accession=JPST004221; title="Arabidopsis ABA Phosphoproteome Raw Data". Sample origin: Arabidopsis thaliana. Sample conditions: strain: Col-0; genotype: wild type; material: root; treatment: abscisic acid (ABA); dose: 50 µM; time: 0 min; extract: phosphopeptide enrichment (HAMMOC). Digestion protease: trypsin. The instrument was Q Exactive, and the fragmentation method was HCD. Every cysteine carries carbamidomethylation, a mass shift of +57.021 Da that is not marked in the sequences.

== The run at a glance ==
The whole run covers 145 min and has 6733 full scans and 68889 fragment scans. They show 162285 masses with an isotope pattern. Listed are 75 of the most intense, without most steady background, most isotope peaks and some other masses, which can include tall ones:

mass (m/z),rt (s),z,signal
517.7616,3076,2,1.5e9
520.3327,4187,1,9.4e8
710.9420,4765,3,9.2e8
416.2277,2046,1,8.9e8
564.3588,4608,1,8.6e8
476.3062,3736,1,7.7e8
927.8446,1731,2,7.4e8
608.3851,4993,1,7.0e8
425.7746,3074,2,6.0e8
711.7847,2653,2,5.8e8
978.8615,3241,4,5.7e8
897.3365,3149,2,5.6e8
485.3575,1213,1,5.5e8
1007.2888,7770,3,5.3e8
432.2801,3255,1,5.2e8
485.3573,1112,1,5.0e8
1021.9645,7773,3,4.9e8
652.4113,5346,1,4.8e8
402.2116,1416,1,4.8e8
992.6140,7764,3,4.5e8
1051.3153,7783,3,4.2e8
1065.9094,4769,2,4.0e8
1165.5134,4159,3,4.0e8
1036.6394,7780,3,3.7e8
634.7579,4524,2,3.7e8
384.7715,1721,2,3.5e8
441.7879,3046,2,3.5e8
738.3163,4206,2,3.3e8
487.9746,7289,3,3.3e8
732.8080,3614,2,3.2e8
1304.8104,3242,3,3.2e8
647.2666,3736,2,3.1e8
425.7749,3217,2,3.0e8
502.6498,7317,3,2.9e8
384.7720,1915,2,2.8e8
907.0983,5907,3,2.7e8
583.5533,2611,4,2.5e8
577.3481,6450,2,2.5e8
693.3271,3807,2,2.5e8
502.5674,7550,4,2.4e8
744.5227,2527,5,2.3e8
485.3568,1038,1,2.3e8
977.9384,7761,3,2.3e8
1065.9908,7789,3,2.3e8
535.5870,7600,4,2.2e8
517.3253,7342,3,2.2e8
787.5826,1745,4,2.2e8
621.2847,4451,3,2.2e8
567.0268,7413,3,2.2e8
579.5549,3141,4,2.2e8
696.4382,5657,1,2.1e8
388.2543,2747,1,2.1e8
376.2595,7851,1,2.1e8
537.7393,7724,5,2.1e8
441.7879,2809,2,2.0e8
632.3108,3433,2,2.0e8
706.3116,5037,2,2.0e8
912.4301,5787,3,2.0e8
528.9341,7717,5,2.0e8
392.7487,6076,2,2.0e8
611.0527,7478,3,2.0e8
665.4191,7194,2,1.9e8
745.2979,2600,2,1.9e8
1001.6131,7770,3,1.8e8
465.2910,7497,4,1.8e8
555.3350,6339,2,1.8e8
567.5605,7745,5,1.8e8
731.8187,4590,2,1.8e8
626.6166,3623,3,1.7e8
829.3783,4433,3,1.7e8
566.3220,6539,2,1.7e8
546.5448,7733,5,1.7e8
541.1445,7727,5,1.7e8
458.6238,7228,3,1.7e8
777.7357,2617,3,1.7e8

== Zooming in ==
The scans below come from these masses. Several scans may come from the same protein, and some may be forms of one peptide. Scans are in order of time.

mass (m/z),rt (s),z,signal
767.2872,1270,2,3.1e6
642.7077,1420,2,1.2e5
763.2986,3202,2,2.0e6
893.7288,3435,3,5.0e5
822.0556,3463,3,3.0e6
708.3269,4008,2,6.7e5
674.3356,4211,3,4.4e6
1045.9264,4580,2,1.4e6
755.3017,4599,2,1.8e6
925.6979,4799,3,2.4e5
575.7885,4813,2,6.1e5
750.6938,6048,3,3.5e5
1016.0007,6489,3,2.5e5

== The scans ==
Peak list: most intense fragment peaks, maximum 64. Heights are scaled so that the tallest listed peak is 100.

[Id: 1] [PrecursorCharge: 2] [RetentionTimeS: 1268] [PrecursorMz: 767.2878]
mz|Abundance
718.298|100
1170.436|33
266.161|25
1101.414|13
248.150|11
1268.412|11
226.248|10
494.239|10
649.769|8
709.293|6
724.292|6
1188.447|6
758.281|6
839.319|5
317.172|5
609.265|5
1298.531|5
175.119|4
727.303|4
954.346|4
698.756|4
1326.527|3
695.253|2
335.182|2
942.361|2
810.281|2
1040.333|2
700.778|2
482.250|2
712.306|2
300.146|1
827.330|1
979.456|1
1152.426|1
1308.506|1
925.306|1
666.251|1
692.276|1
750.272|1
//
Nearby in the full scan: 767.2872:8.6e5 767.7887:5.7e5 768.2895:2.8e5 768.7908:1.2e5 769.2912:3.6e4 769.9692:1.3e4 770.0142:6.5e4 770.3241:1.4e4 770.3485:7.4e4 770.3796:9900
Suggested sequence: HKS(+79.97)FDDDDSTMR
Estimated probability: 99%
Protein: Protein STRUBBELIG-RECEPTOR FAMILY 7 (SRF7, Q9LUL4)
Peak labels:
175.119,y1
248.150,b2-H2O
266.161,b2
335.182,b3-H3PO4
482.250,b4-H3PO4
494.239,y4
609.265,y5
649.769,y11-H3PO4^2
695.253,b5
698.756,y11^2
712.306,b6-H3PO4
718.298,prec-H3PO4^2
724.292,y6
758.281,prec-H2O^2
810.281,b6
827.330,b7-H3PO4
839.319,y7
925.306,b7
942.361,b8-H3PO4
954.346,y8
1040.333,b8
1101.414,y9
1170.436,y10-H3PO4
1268.412,y10
1298.531,y11-H3PO4

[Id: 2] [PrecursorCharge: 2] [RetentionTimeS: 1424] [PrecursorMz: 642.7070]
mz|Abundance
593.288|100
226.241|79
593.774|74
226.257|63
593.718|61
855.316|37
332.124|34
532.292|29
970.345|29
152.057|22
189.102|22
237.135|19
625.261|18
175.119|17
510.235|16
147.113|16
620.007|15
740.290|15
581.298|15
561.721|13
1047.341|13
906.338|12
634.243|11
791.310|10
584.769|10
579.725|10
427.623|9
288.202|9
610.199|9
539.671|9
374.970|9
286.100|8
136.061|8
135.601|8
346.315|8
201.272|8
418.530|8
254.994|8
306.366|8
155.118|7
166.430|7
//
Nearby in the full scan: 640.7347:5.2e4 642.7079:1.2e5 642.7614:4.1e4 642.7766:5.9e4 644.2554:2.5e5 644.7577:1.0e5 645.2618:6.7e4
Suggested sequence: S(+79.97)FDDDDSTM(+15.99)R
Estimated probability: 99%
Protein: Protein STRUBBELIG-RECEPTOR FAMILY 7 (SRF7, Q9LUL4)
Peak labels:
175.119,y1
332.124,b3-H3PO4
510.235,y4
593.718,prec-H3PO4^2
625.261,y5
740.290,y6
855.316,y7
970.345,y8

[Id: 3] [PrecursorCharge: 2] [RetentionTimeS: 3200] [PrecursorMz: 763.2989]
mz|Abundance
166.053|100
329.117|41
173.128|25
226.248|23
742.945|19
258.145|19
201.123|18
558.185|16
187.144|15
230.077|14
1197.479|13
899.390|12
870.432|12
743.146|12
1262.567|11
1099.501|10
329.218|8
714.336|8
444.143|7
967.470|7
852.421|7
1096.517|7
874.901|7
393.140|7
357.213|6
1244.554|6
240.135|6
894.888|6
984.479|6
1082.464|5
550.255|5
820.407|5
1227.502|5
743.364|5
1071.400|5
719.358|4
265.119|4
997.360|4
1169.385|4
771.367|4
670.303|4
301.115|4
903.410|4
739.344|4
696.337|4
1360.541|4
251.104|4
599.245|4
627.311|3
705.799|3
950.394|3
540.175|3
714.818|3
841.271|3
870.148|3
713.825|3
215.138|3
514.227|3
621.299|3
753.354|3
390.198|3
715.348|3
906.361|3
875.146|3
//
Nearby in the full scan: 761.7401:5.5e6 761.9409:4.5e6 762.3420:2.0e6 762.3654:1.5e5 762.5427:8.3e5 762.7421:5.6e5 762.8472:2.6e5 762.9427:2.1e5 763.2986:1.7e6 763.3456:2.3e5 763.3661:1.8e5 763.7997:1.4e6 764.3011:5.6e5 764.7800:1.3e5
Suggested sequence: TVGVGSGS(+79.97)SGVNDYM(+15.99)
Estimated probability: 45%
Alternative assignments: TVGVGSGSS(+79.97)GVNDYM(+15.99), probability 30%; TVGVGS(+79.97)GSSGVNDYM(+15.99), probability 20%
Protein: Protein STRUBBELIG-RECEPTOR FAMILY 7 (SRF7, Q9LUL4)
Peak labels (best match):
166.053,y1
173.128,a2
201.123,b2
230.077,int. ND
240.135,b3-H2O
258.145,b3
265.119,y2-CH4SO
329.117,y2
329.218,a4
357.213,b4
393.140,int. NDY
444.143,y3
540.175,y4-H2O
558.185,y4
627.311,b8-H3PO4
714.336,b9-H3PO4
771.367,b10-H3PO4
870.432,b11-H3PO4
950.394,b11-H2O
984.479,b12-H3PO4
1071.400,y11-H3PO4
1099.501,b13-H3PO4
1169.385,y11
1197.479,b13
1227.502,y13-H3PO4
1262.567,b14-H3PO4
1360.541,b14

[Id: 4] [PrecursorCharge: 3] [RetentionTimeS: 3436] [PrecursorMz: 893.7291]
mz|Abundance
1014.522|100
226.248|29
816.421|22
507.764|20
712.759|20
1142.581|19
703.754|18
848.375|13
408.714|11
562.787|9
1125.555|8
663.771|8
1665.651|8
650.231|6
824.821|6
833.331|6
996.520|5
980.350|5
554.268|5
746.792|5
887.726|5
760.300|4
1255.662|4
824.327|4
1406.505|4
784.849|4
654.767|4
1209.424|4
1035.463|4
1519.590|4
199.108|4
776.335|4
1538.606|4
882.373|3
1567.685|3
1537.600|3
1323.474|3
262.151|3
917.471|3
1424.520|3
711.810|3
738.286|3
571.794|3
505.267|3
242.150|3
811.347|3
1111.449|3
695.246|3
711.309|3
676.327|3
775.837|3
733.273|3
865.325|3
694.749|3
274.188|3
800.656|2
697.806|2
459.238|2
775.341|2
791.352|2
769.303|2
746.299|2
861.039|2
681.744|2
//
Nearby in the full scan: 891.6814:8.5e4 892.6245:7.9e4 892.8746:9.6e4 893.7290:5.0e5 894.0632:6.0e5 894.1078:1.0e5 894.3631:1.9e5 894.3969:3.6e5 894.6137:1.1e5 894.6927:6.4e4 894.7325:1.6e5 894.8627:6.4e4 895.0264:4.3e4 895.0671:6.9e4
Suggested sequence: RS(+79.97)YYTNDGGDNTLQPTPSQEISR
Estimated probability: 95%
Protein: Callose synthase 11 (CALS11, Q9S9U0)
Peak labels:
199.108,int. PT
242.150,int. LQ
262.151,y2
408.714,y7^2
459.238,y8^2
507.764,y9^2
562.787,y10-H2O^2
571.794,y10^2
650.231,b4
663.771,b12-H3PO4^2
703.754,b12-H2O^2
712.759,b12^2
733.273,b5-H2O
760.300,b13-H2O^2
769.303,b13^2
816.421,y7
824.327,b14-H2O^2
824.821,b14-NH3^2
833.331,b14^2
865.325,b6
882.373,b7-H3PO4
887.726,prec-H2O^3
917.471,y8
980.350,b7
996.520,y9-H2O
1014.522,y9
1111.449,b10-H3PO4
1125.555,y10-NH3
1142.581,y10
1209.424,b10
1255.662,y11
1323.474,b11
1406.505,b12-H2O
1424.520,b12
1519.590,b13-H2O
1537.600,b13
1538.606,b13 13C
1567.685,b14-H3PO4
1665.651,b14

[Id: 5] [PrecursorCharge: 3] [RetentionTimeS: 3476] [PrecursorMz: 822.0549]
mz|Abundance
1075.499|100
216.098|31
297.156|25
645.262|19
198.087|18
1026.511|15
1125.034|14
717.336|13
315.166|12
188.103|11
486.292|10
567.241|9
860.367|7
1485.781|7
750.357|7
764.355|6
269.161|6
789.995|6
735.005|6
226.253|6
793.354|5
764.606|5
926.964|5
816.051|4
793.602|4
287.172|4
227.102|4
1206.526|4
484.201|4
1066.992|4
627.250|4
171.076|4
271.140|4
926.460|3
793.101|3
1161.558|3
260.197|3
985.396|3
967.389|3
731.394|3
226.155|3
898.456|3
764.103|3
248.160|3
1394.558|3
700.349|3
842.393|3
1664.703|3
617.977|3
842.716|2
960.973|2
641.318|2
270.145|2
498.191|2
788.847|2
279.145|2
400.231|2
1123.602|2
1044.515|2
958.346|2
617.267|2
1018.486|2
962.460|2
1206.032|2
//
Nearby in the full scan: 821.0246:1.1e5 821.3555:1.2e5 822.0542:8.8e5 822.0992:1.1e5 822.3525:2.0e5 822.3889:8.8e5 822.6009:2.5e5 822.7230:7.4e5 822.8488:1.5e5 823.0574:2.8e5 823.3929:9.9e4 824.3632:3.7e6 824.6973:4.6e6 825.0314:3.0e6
Suggested sequence: NTVPEQET(+79.97)PKVATEESSAPEIK
Estimated probability: 85%
Protein: Dehydrin ERD10 (ERD10, P42759)
Peak labels:
188.103,a2
198.087,b2-H2O
216.098,b2
226.155,int. PK
227.102,int. PE
260.197,y2
287.172,a3
297.156,b3-H2O
315.166,b3
484.201,int. PEQE
486.292,y4
717.336,y19^3
731.394,y7
750.357,y20^3
816.051,prec-H2O^3
962.460,y17^2
1026.511,y19-H3PO4^2
1066.992,y19-NH3^2
1075.499,y19^2
1125.034,y20^2
1161.558,y11
1485.781,y14

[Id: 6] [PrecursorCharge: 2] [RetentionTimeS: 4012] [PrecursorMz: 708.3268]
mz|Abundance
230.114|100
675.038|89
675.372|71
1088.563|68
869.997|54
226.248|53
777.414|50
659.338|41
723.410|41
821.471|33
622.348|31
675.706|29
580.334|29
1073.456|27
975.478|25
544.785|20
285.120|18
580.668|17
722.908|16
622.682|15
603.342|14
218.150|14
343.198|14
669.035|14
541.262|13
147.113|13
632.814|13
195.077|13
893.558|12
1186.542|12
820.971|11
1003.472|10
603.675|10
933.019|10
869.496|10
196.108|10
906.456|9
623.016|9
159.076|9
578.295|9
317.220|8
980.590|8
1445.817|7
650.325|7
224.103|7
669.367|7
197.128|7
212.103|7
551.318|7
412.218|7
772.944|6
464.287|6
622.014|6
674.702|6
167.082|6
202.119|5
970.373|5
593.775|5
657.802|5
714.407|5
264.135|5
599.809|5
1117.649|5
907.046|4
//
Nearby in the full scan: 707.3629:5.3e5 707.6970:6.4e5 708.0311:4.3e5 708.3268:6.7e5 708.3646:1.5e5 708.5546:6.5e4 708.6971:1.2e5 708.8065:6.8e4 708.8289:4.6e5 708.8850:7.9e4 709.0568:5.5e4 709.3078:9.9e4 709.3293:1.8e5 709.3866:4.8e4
Suggested sequence: TQIS(+79.97)EPESFVAK
Estimated probability: 99%
Protein: Dehydrin ERD10 (ERD10, P42759)
Peak labels:
147.113,y1
202.119,a2
212.103,b2-H2O
218.150,y2
230.114,b2
317.220,y3
343.198,b3
412.218,b4-H3PO4
464.287,y4
541.262,b5-H3PO4
544.785,y10-H3PO4^2
551.318,y5
593.775,y10^2
657.802,y11^2
659.338,prec-H3PO4^2
777.414,y7
906.456,y8
975.478,y9-H3PO4
1073.456,y9
1088.563,y10-H3PO4
1186.542,y10

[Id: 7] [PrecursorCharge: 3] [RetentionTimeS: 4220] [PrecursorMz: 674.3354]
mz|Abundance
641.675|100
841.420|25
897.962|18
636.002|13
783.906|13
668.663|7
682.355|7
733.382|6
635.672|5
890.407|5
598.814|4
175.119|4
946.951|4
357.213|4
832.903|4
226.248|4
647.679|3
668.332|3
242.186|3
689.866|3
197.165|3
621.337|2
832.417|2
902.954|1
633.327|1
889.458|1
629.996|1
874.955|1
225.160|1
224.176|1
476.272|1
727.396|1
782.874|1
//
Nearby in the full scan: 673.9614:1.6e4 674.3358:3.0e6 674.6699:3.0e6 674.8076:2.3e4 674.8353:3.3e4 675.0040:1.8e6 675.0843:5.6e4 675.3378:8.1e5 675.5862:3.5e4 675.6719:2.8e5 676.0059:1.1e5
Suggested sequence: KLDTSLS(+79.97)MNLRPPPSER
Estimated probability: 98%
Protein: Protein STRUBBELIG-RECEPTOR FAMILY 7 (SRF7, Q9LUL4)
Peak labels:
175.119,y1
224.176,b2-H2O
225.160,b2-NH3
242.186,b2
357.213,b3
476.272,y8^2
598.814,y10^2
621.337,b11-H3PO4^2
633.327,y11-H3PO4^2
641.675,prec-H3PO4^3
668.332,prec-H2O^3
668.663,prec-NH3^3
682.355,y6
689.866,y12-H3PO4^2
727.396,b7-H3PO4
733.382,y13-H3PO4^2
783.906,y14-H3PO4^2
841.420,y15-H3PO4^2
874.955,b16-H3PO4^2
890.407,y15^2
897.962,y16-H3PO4^2
946.951,y16^2

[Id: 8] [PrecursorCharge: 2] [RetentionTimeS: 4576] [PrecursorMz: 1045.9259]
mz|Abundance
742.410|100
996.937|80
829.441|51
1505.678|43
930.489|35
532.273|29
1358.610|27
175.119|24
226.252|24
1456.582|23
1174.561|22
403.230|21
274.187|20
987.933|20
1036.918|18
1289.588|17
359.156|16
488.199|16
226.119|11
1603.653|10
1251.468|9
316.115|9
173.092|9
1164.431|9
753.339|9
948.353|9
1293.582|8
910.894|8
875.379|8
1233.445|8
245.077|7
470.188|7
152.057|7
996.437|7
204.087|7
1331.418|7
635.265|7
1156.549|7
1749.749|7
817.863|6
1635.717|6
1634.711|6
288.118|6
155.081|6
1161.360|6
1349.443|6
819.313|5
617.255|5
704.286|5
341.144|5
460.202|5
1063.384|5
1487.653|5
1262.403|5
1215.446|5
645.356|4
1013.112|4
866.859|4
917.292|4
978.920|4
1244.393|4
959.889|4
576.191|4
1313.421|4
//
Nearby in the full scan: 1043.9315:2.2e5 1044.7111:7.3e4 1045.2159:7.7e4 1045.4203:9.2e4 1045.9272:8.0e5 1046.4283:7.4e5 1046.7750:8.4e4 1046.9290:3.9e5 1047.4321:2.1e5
Suggested sequence: ATADEFS(+79.97)DEDTSPIEEVR
Estimated probability: 99%
Protein: Oligopeptide transporter 4 (OPT4, Q9FME8)
Peak labels:
155.081,b2-H2O
173.092,b2
175.119,y1
226.119,b3-H2O
245.077,int. DE
274.187,y2
288.118,int. TAD
316.115,int. ADE
341.144,b4-H2O
359.156,b4
403.230,y3
460.202,a5
470.188,b5-H2O
488.199,b5
532.273,y4
617.255,b6-H2O
635.265,b6
645.356,y5
704.286,b7-H3PO4
742.410,y6
753.339,y13-H3PO4^2
817.863,y14-H3PO4^2
819.313,b8-H3PO4
829.441,y7
866.859,y14^2
875.379,y15-H3PO4^2
910.894,y16-H3PO4^2
917.292,b8
930.489,y8
948.353,b9-H3PO4
959.889,y16^2
996.937,prec-H3PO4^2
1036.918,prec-H2O^2
1063.384,b10-H3PO4
1156.549,y10-H2O
1161.360,b10
1164.431,b11-H3PO4
1174.561,y10
1244.393,b11-H2O
1251.468,b12-H3PO4
1262.403,b11
1289.588,y11
1349.443,b12
1358.610,y12-H3PO4
1456.582,y12
1505.678,y13-H3PO4
1603.653,y13
1634.711,y14-H3PO4
1635.717,y14-H3PO4 13C
1749.749,y15-H3PO4

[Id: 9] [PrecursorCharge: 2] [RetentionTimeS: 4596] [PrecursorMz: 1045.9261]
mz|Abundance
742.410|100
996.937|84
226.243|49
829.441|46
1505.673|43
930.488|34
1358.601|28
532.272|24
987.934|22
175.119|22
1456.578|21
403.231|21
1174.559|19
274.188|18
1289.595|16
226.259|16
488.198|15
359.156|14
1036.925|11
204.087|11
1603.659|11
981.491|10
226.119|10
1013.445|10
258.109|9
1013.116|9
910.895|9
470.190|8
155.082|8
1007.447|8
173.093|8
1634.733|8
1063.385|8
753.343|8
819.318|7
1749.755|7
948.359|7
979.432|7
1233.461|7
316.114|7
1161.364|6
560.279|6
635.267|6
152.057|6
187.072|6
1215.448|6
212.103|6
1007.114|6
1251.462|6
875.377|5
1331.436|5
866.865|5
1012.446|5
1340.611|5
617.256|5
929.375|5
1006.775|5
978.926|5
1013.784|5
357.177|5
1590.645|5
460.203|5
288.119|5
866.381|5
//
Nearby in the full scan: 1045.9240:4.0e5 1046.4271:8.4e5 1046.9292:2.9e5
Same precursor as scan 8 and at about the same time. Shared peaks include scan 8's y4, y6, y7, y8, y10, y11, y12 and y13.
Suggested sequence: ATADEFS(+79.97)DEDTSPIEEVR
Estimated probability: 99%
Protein: Oligopeptide transporter 4 (OPT4, Q9FME8)
Peak labels:
155.082,b2-H2O
173.093,b2
175.119,y1
187.072,int. AD
226.119,b3-H2O
274.188,y2
288.119,int. TAD
316.114,int. ADE
359.156,b4
403.231,y3
460.203,a5
470.190,b5-H2O
488.198,b5
532.272,y4
617.256,b6-H2O
635.267,b6
742.410,y6
753.343,y13-H3PO4^2
819.318,b8-H3PO4
829.441,y7
875.377,y15-H3PO4^2
910.895,y16-H3PO4^2
930.488,y8
948.359,b9-H3PO4
996.937,prec-H3PO4^2
1036.925,prec-H2O^2
1063.385,b10-H3PO4
1161.364,b10
1174.559,y10
1251.462,b12-H3PO4
1289.595,y11
1331.436,b12-H2O
1358.601,y12-H3PO4
1456.578,y12
1505.673,y13-H3PO4
1590.645,b15-H3PO4
1603.659,y13
1634.733,y14-H3PO4
1749.755,y15-H3PO4

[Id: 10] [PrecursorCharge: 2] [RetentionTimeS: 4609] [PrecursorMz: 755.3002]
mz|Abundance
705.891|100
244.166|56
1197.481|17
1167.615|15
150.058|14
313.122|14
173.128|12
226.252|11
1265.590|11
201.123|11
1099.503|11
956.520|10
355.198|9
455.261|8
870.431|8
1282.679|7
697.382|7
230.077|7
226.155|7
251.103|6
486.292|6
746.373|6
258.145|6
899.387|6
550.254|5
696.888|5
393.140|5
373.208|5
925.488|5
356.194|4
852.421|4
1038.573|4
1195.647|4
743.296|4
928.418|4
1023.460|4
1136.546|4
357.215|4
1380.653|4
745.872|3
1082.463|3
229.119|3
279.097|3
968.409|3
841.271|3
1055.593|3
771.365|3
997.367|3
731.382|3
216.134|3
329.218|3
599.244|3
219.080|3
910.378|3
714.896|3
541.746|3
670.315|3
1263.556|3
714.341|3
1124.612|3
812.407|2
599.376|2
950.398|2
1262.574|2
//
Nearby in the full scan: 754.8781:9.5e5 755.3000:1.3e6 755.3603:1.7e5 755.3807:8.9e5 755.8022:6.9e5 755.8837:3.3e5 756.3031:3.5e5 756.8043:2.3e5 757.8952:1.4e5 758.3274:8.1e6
Suggested sequence: TVGVGSGS(+79.97)SGVNDYM
Estimated probability: 35%
Alternative assignments: TVGVGSGSS(+79.97)GVNDYM, probability 30%; TVGVGS(+79.97)GSSGVNDYM, probability 30%
Protein: Protein STRUBBELIG-RECEPTOR FAMILY 7 (SRF7, Q9LUL4)
Peak labels (best match):
150.058,y1
173.128,a2
201.123,b2
258.145,b3
313.122,y2
329.218,a4
357.215,b4
393.140,int. NDY
714.341,b9-H3PO4
771.365,b10-H3PO4
870.431,b11-H3PO4
950.398,b11-H2O
968.409,b11
1099.503,b13-H3PO4
1197.481,b13
1262.574,b14-H3PO4

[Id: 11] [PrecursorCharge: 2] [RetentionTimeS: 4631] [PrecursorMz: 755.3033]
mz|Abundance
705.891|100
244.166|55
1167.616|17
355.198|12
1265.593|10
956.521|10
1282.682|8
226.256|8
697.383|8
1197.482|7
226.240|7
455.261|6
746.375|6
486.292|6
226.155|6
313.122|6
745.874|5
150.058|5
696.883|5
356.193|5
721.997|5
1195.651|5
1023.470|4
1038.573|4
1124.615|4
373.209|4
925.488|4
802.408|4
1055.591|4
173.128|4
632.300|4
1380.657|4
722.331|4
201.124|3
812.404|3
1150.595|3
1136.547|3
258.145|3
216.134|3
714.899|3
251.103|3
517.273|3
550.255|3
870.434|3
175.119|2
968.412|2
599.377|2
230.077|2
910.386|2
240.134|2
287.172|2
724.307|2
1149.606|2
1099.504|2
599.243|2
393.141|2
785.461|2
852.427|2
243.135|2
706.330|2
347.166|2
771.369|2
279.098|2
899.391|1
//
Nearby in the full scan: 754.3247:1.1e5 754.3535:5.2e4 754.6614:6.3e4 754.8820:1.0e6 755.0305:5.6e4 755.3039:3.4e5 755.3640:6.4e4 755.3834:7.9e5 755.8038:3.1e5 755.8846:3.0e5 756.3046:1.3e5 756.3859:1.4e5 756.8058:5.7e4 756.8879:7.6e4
Suggested sequence: TVGVGSGS(+79.97)SGVNDYM
Estimated probability: 30%
Alternative assignments: TVGVGSGSS(+79.97)GVNDYM, probability 30%; TVGVGS(+79.97)GSSGVNDYM, probability 25%
Protein: Protein STRUBBELIG-RECEPTOR FAMILY 7 (SRF7, Q9LUL4)
Peak labels (best match):
150.058,y1
173.128,a2
201.124,b2
240.134,b3-H2O
258.145,b3
313.122,y2
771.369,b10-H3PO4
870.434,b11-H3PO4
968.412,b11
1099.504,b13-H3PO4
1197.482,b13

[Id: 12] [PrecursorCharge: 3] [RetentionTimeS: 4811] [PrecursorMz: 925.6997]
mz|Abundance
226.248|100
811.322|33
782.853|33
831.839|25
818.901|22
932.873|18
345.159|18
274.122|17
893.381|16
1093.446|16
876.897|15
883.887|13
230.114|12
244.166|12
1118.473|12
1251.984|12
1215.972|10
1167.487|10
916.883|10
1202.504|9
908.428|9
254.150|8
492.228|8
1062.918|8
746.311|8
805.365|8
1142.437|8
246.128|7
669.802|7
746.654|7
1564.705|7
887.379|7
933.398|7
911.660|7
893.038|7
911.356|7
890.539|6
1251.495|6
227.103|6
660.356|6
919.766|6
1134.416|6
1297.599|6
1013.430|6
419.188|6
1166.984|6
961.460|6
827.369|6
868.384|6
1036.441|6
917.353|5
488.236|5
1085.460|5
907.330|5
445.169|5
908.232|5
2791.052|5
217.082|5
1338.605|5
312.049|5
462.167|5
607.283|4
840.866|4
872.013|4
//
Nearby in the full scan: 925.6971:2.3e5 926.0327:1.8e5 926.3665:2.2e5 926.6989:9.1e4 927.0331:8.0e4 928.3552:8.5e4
Suggested sequence: LCAFCCVSDPEGS(+79.97)NHGVTGLDEDR
Estimated probability: 90%
Protein: Serine/threonine-protein kinase BSK7 (BSK7, F4I3M3)
Peak labels:
246.128,a2
274.122,b2
345.159,b3
419.188,y3
462.167,int. CVSD
492.228,b4
669.802,y13-H3PO4^2
782.853,y15-H3PO4^2
805.365,y7
831.839,y15^2
883.887,y17-H3PO4^2
893.038,prec-H3PO4^3
911.356,b7
932.873,y17^2
961.460,y9
1013.430,y19-H3PO4^2
1093.446,y20-H3PO4^2
1142.437,y20^2
1166.984,y21-H3PO4^2
1167.487,y21-H3PO4^2 13C
1202.504,y22-H3PO4^2
1215.972,y21^2
1251.495,y22^2
1338.605,y13-H3PO4
1564.705,y15-H3PO4

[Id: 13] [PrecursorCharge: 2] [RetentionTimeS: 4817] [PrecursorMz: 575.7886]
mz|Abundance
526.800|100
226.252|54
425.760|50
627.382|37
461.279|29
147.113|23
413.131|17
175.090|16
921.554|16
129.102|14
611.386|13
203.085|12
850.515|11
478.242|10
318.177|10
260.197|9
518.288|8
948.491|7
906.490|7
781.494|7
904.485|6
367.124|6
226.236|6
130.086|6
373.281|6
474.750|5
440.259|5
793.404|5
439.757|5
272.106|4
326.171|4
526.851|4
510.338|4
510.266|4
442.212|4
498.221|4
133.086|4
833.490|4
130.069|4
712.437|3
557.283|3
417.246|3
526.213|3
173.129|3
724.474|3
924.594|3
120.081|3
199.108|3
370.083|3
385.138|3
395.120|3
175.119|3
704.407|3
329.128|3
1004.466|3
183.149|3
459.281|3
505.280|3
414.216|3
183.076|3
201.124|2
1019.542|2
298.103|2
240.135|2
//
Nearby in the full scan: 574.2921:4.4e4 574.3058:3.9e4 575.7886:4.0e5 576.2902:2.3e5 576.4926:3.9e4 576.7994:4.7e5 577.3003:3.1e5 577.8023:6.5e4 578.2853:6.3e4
Suggested sequence: MAS(+79.97)GITHLLK
Estimated probability: 99%
Protein: Callose synthase 11 (CALS11, Q9S9U0)
Peak labels:
129.102,y1-H2O
130.086,y1-NH3
147.113,y1
175.090,a2
203.085,b2
260.197,y2
272.106,b3-H3PO4
329.128,b4-H3PO4
370.083,b3
373.281,y3
425.760,y8-H3PO4^2
442.212,b5-H3PO4
461.279,y9-H3PO4^2
474.750,y8^2
510.266,y9^2
510.338,y4
526.800,prec-H3PO4^2
611.386,y5
724.474,y6
781.494,y7
793.404,b8-H3PO4
850.515,y8-H3PO4
906.490,b9-H3PO4
921.554,y9-H3PO4
948.491,y8
1004.466,b9

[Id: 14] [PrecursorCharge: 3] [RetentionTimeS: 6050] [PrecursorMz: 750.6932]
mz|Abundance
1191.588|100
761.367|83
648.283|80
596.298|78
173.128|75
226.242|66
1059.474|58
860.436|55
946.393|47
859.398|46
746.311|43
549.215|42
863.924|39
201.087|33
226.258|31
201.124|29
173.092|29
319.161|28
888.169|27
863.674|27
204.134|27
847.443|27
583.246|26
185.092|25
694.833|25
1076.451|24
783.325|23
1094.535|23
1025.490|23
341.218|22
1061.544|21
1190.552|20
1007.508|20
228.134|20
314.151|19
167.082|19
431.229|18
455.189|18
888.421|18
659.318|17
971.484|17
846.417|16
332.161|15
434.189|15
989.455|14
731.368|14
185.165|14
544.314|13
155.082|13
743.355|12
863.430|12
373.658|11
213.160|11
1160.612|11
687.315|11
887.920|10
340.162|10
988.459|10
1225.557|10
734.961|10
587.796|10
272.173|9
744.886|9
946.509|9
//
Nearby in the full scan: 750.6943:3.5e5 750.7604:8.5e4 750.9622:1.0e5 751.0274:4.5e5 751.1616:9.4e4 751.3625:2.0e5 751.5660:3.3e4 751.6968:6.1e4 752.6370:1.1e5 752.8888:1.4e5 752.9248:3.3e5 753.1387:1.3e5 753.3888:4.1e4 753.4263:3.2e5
Suggested sequence: AEPGANDQYLPSFVIVDDN(+0.98)GK
Estimated probability: 99%
Protein: Probable 2,3-bisphosphoglycerate-independent phosphoglycerate mutase 2 (PGM2, Q9M9K1)
Peak labels:
155.082,int. PG
167.082,int. PS-H2O
173.092,a2
185.092,int. PS
185.165,int. VI-CO
201.087,b2
204.134,y2
213.160,int. VI
314.151,int. PSF-H2O
319.161,y3
332.161,int. PSF
340.162,int. PGAN
431.229,int. PSFV
434.189,y4
455.189,int. PGAND
544.314,int. PSFVI
549.215,y5
583.246,int. PGANDQ
596.298,y11^2
648.283,y6
743.355,y7-H2O
761.367,y7
783.325,b8
860.436,y8
946.393,b9
1007.508,y9
1025.490,y19^2
1059.474,b10
1094.535,y10
1191.588,y11
1225.557,b12-H2O

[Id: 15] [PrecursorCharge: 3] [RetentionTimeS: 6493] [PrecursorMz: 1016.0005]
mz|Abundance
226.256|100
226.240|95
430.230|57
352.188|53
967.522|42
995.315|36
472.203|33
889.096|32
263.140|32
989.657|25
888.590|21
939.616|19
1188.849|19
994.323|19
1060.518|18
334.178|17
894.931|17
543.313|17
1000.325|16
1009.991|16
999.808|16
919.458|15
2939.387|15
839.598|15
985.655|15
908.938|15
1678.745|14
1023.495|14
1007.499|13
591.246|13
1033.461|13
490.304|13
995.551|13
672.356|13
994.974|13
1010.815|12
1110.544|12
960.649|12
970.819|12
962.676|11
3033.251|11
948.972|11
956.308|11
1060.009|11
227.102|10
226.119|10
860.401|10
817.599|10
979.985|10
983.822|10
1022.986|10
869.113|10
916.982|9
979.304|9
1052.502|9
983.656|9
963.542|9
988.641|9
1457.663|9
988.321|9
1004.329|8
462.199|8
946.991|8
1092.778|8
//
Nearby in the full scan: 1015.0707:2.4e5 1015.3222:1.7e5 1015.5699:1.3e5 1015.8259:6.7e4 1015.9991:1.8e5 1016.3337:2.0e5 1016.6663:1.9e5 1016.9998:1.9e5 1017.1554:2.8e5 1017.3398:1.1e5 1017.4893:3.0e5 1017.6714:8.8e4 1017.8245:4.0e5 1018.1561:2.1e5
Suggested sequence: unidentified

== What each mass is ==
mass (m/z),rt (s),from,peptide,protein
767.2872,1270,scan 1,HKS(+79.97)FDDDDSTMR,SRF7
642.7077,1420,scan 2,S(+79.97)FDDDDSTM(+15.99)R,SRF7
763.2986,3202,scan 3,TVGVGSGS(+79.97)SGVNDYM(+15.99) (site uncertain),SRF7
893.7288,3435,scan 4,RS(+79.97)YYTNDGGDNTLQPTPSQEISR,CALS11
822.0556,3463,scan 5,NTVPEQET(+79.97)PKVATEESSAPEIK,ERD10
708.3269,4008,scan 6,TQIS(+79.97)EPESFVAK,ERD10
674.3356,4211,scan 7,KLDTSLS(+79.97)MNLRPPPSER,SRF7
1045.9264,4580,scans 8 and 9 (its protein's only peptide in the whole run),ATADEFS(+79.97)DEDTSPIEEVR,OPT4 (rests on one peptide)
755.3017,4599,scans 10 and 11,TVGVGSGS(+79.97)SGVNDYM (site uncertain),SRF7
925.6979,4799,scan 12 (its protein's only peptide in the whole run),LCAFCCVSDPEGS(+79.97)NHGVTGLDEDR,BSK7 (rests on one peptide)
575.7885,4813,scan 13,MAS(+79.97)GITHLLK,CALS11
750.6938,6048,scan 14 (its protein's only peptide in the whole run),AEPGANDQYLPSFVIVDDN(+0.98)GK,PGM2 (rests on one peptide)
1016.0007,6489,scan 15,unlabelled,-

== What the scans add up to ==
- Scans 1, 2, 3, 7, 10 and 11: 4 peptides of Protein STRUBBELIG-RECEPTOR FAMILY 7 (SRF7, Q9LUL4). These scans cover residues 360-388 and 703-717 of its 717 residues.
- Scans 4 and 13: 2 peptides of Callose synthase 11 (CALS11, Q9S9U0). These scans cover residues 1021-1053 of its 1768 residues.
- Scans 5 and 6: 2 peptides of Dehydrin ERD10 (ERD10, P42759). These scans cover residues 7-28 and 58-69 of its 260 residues.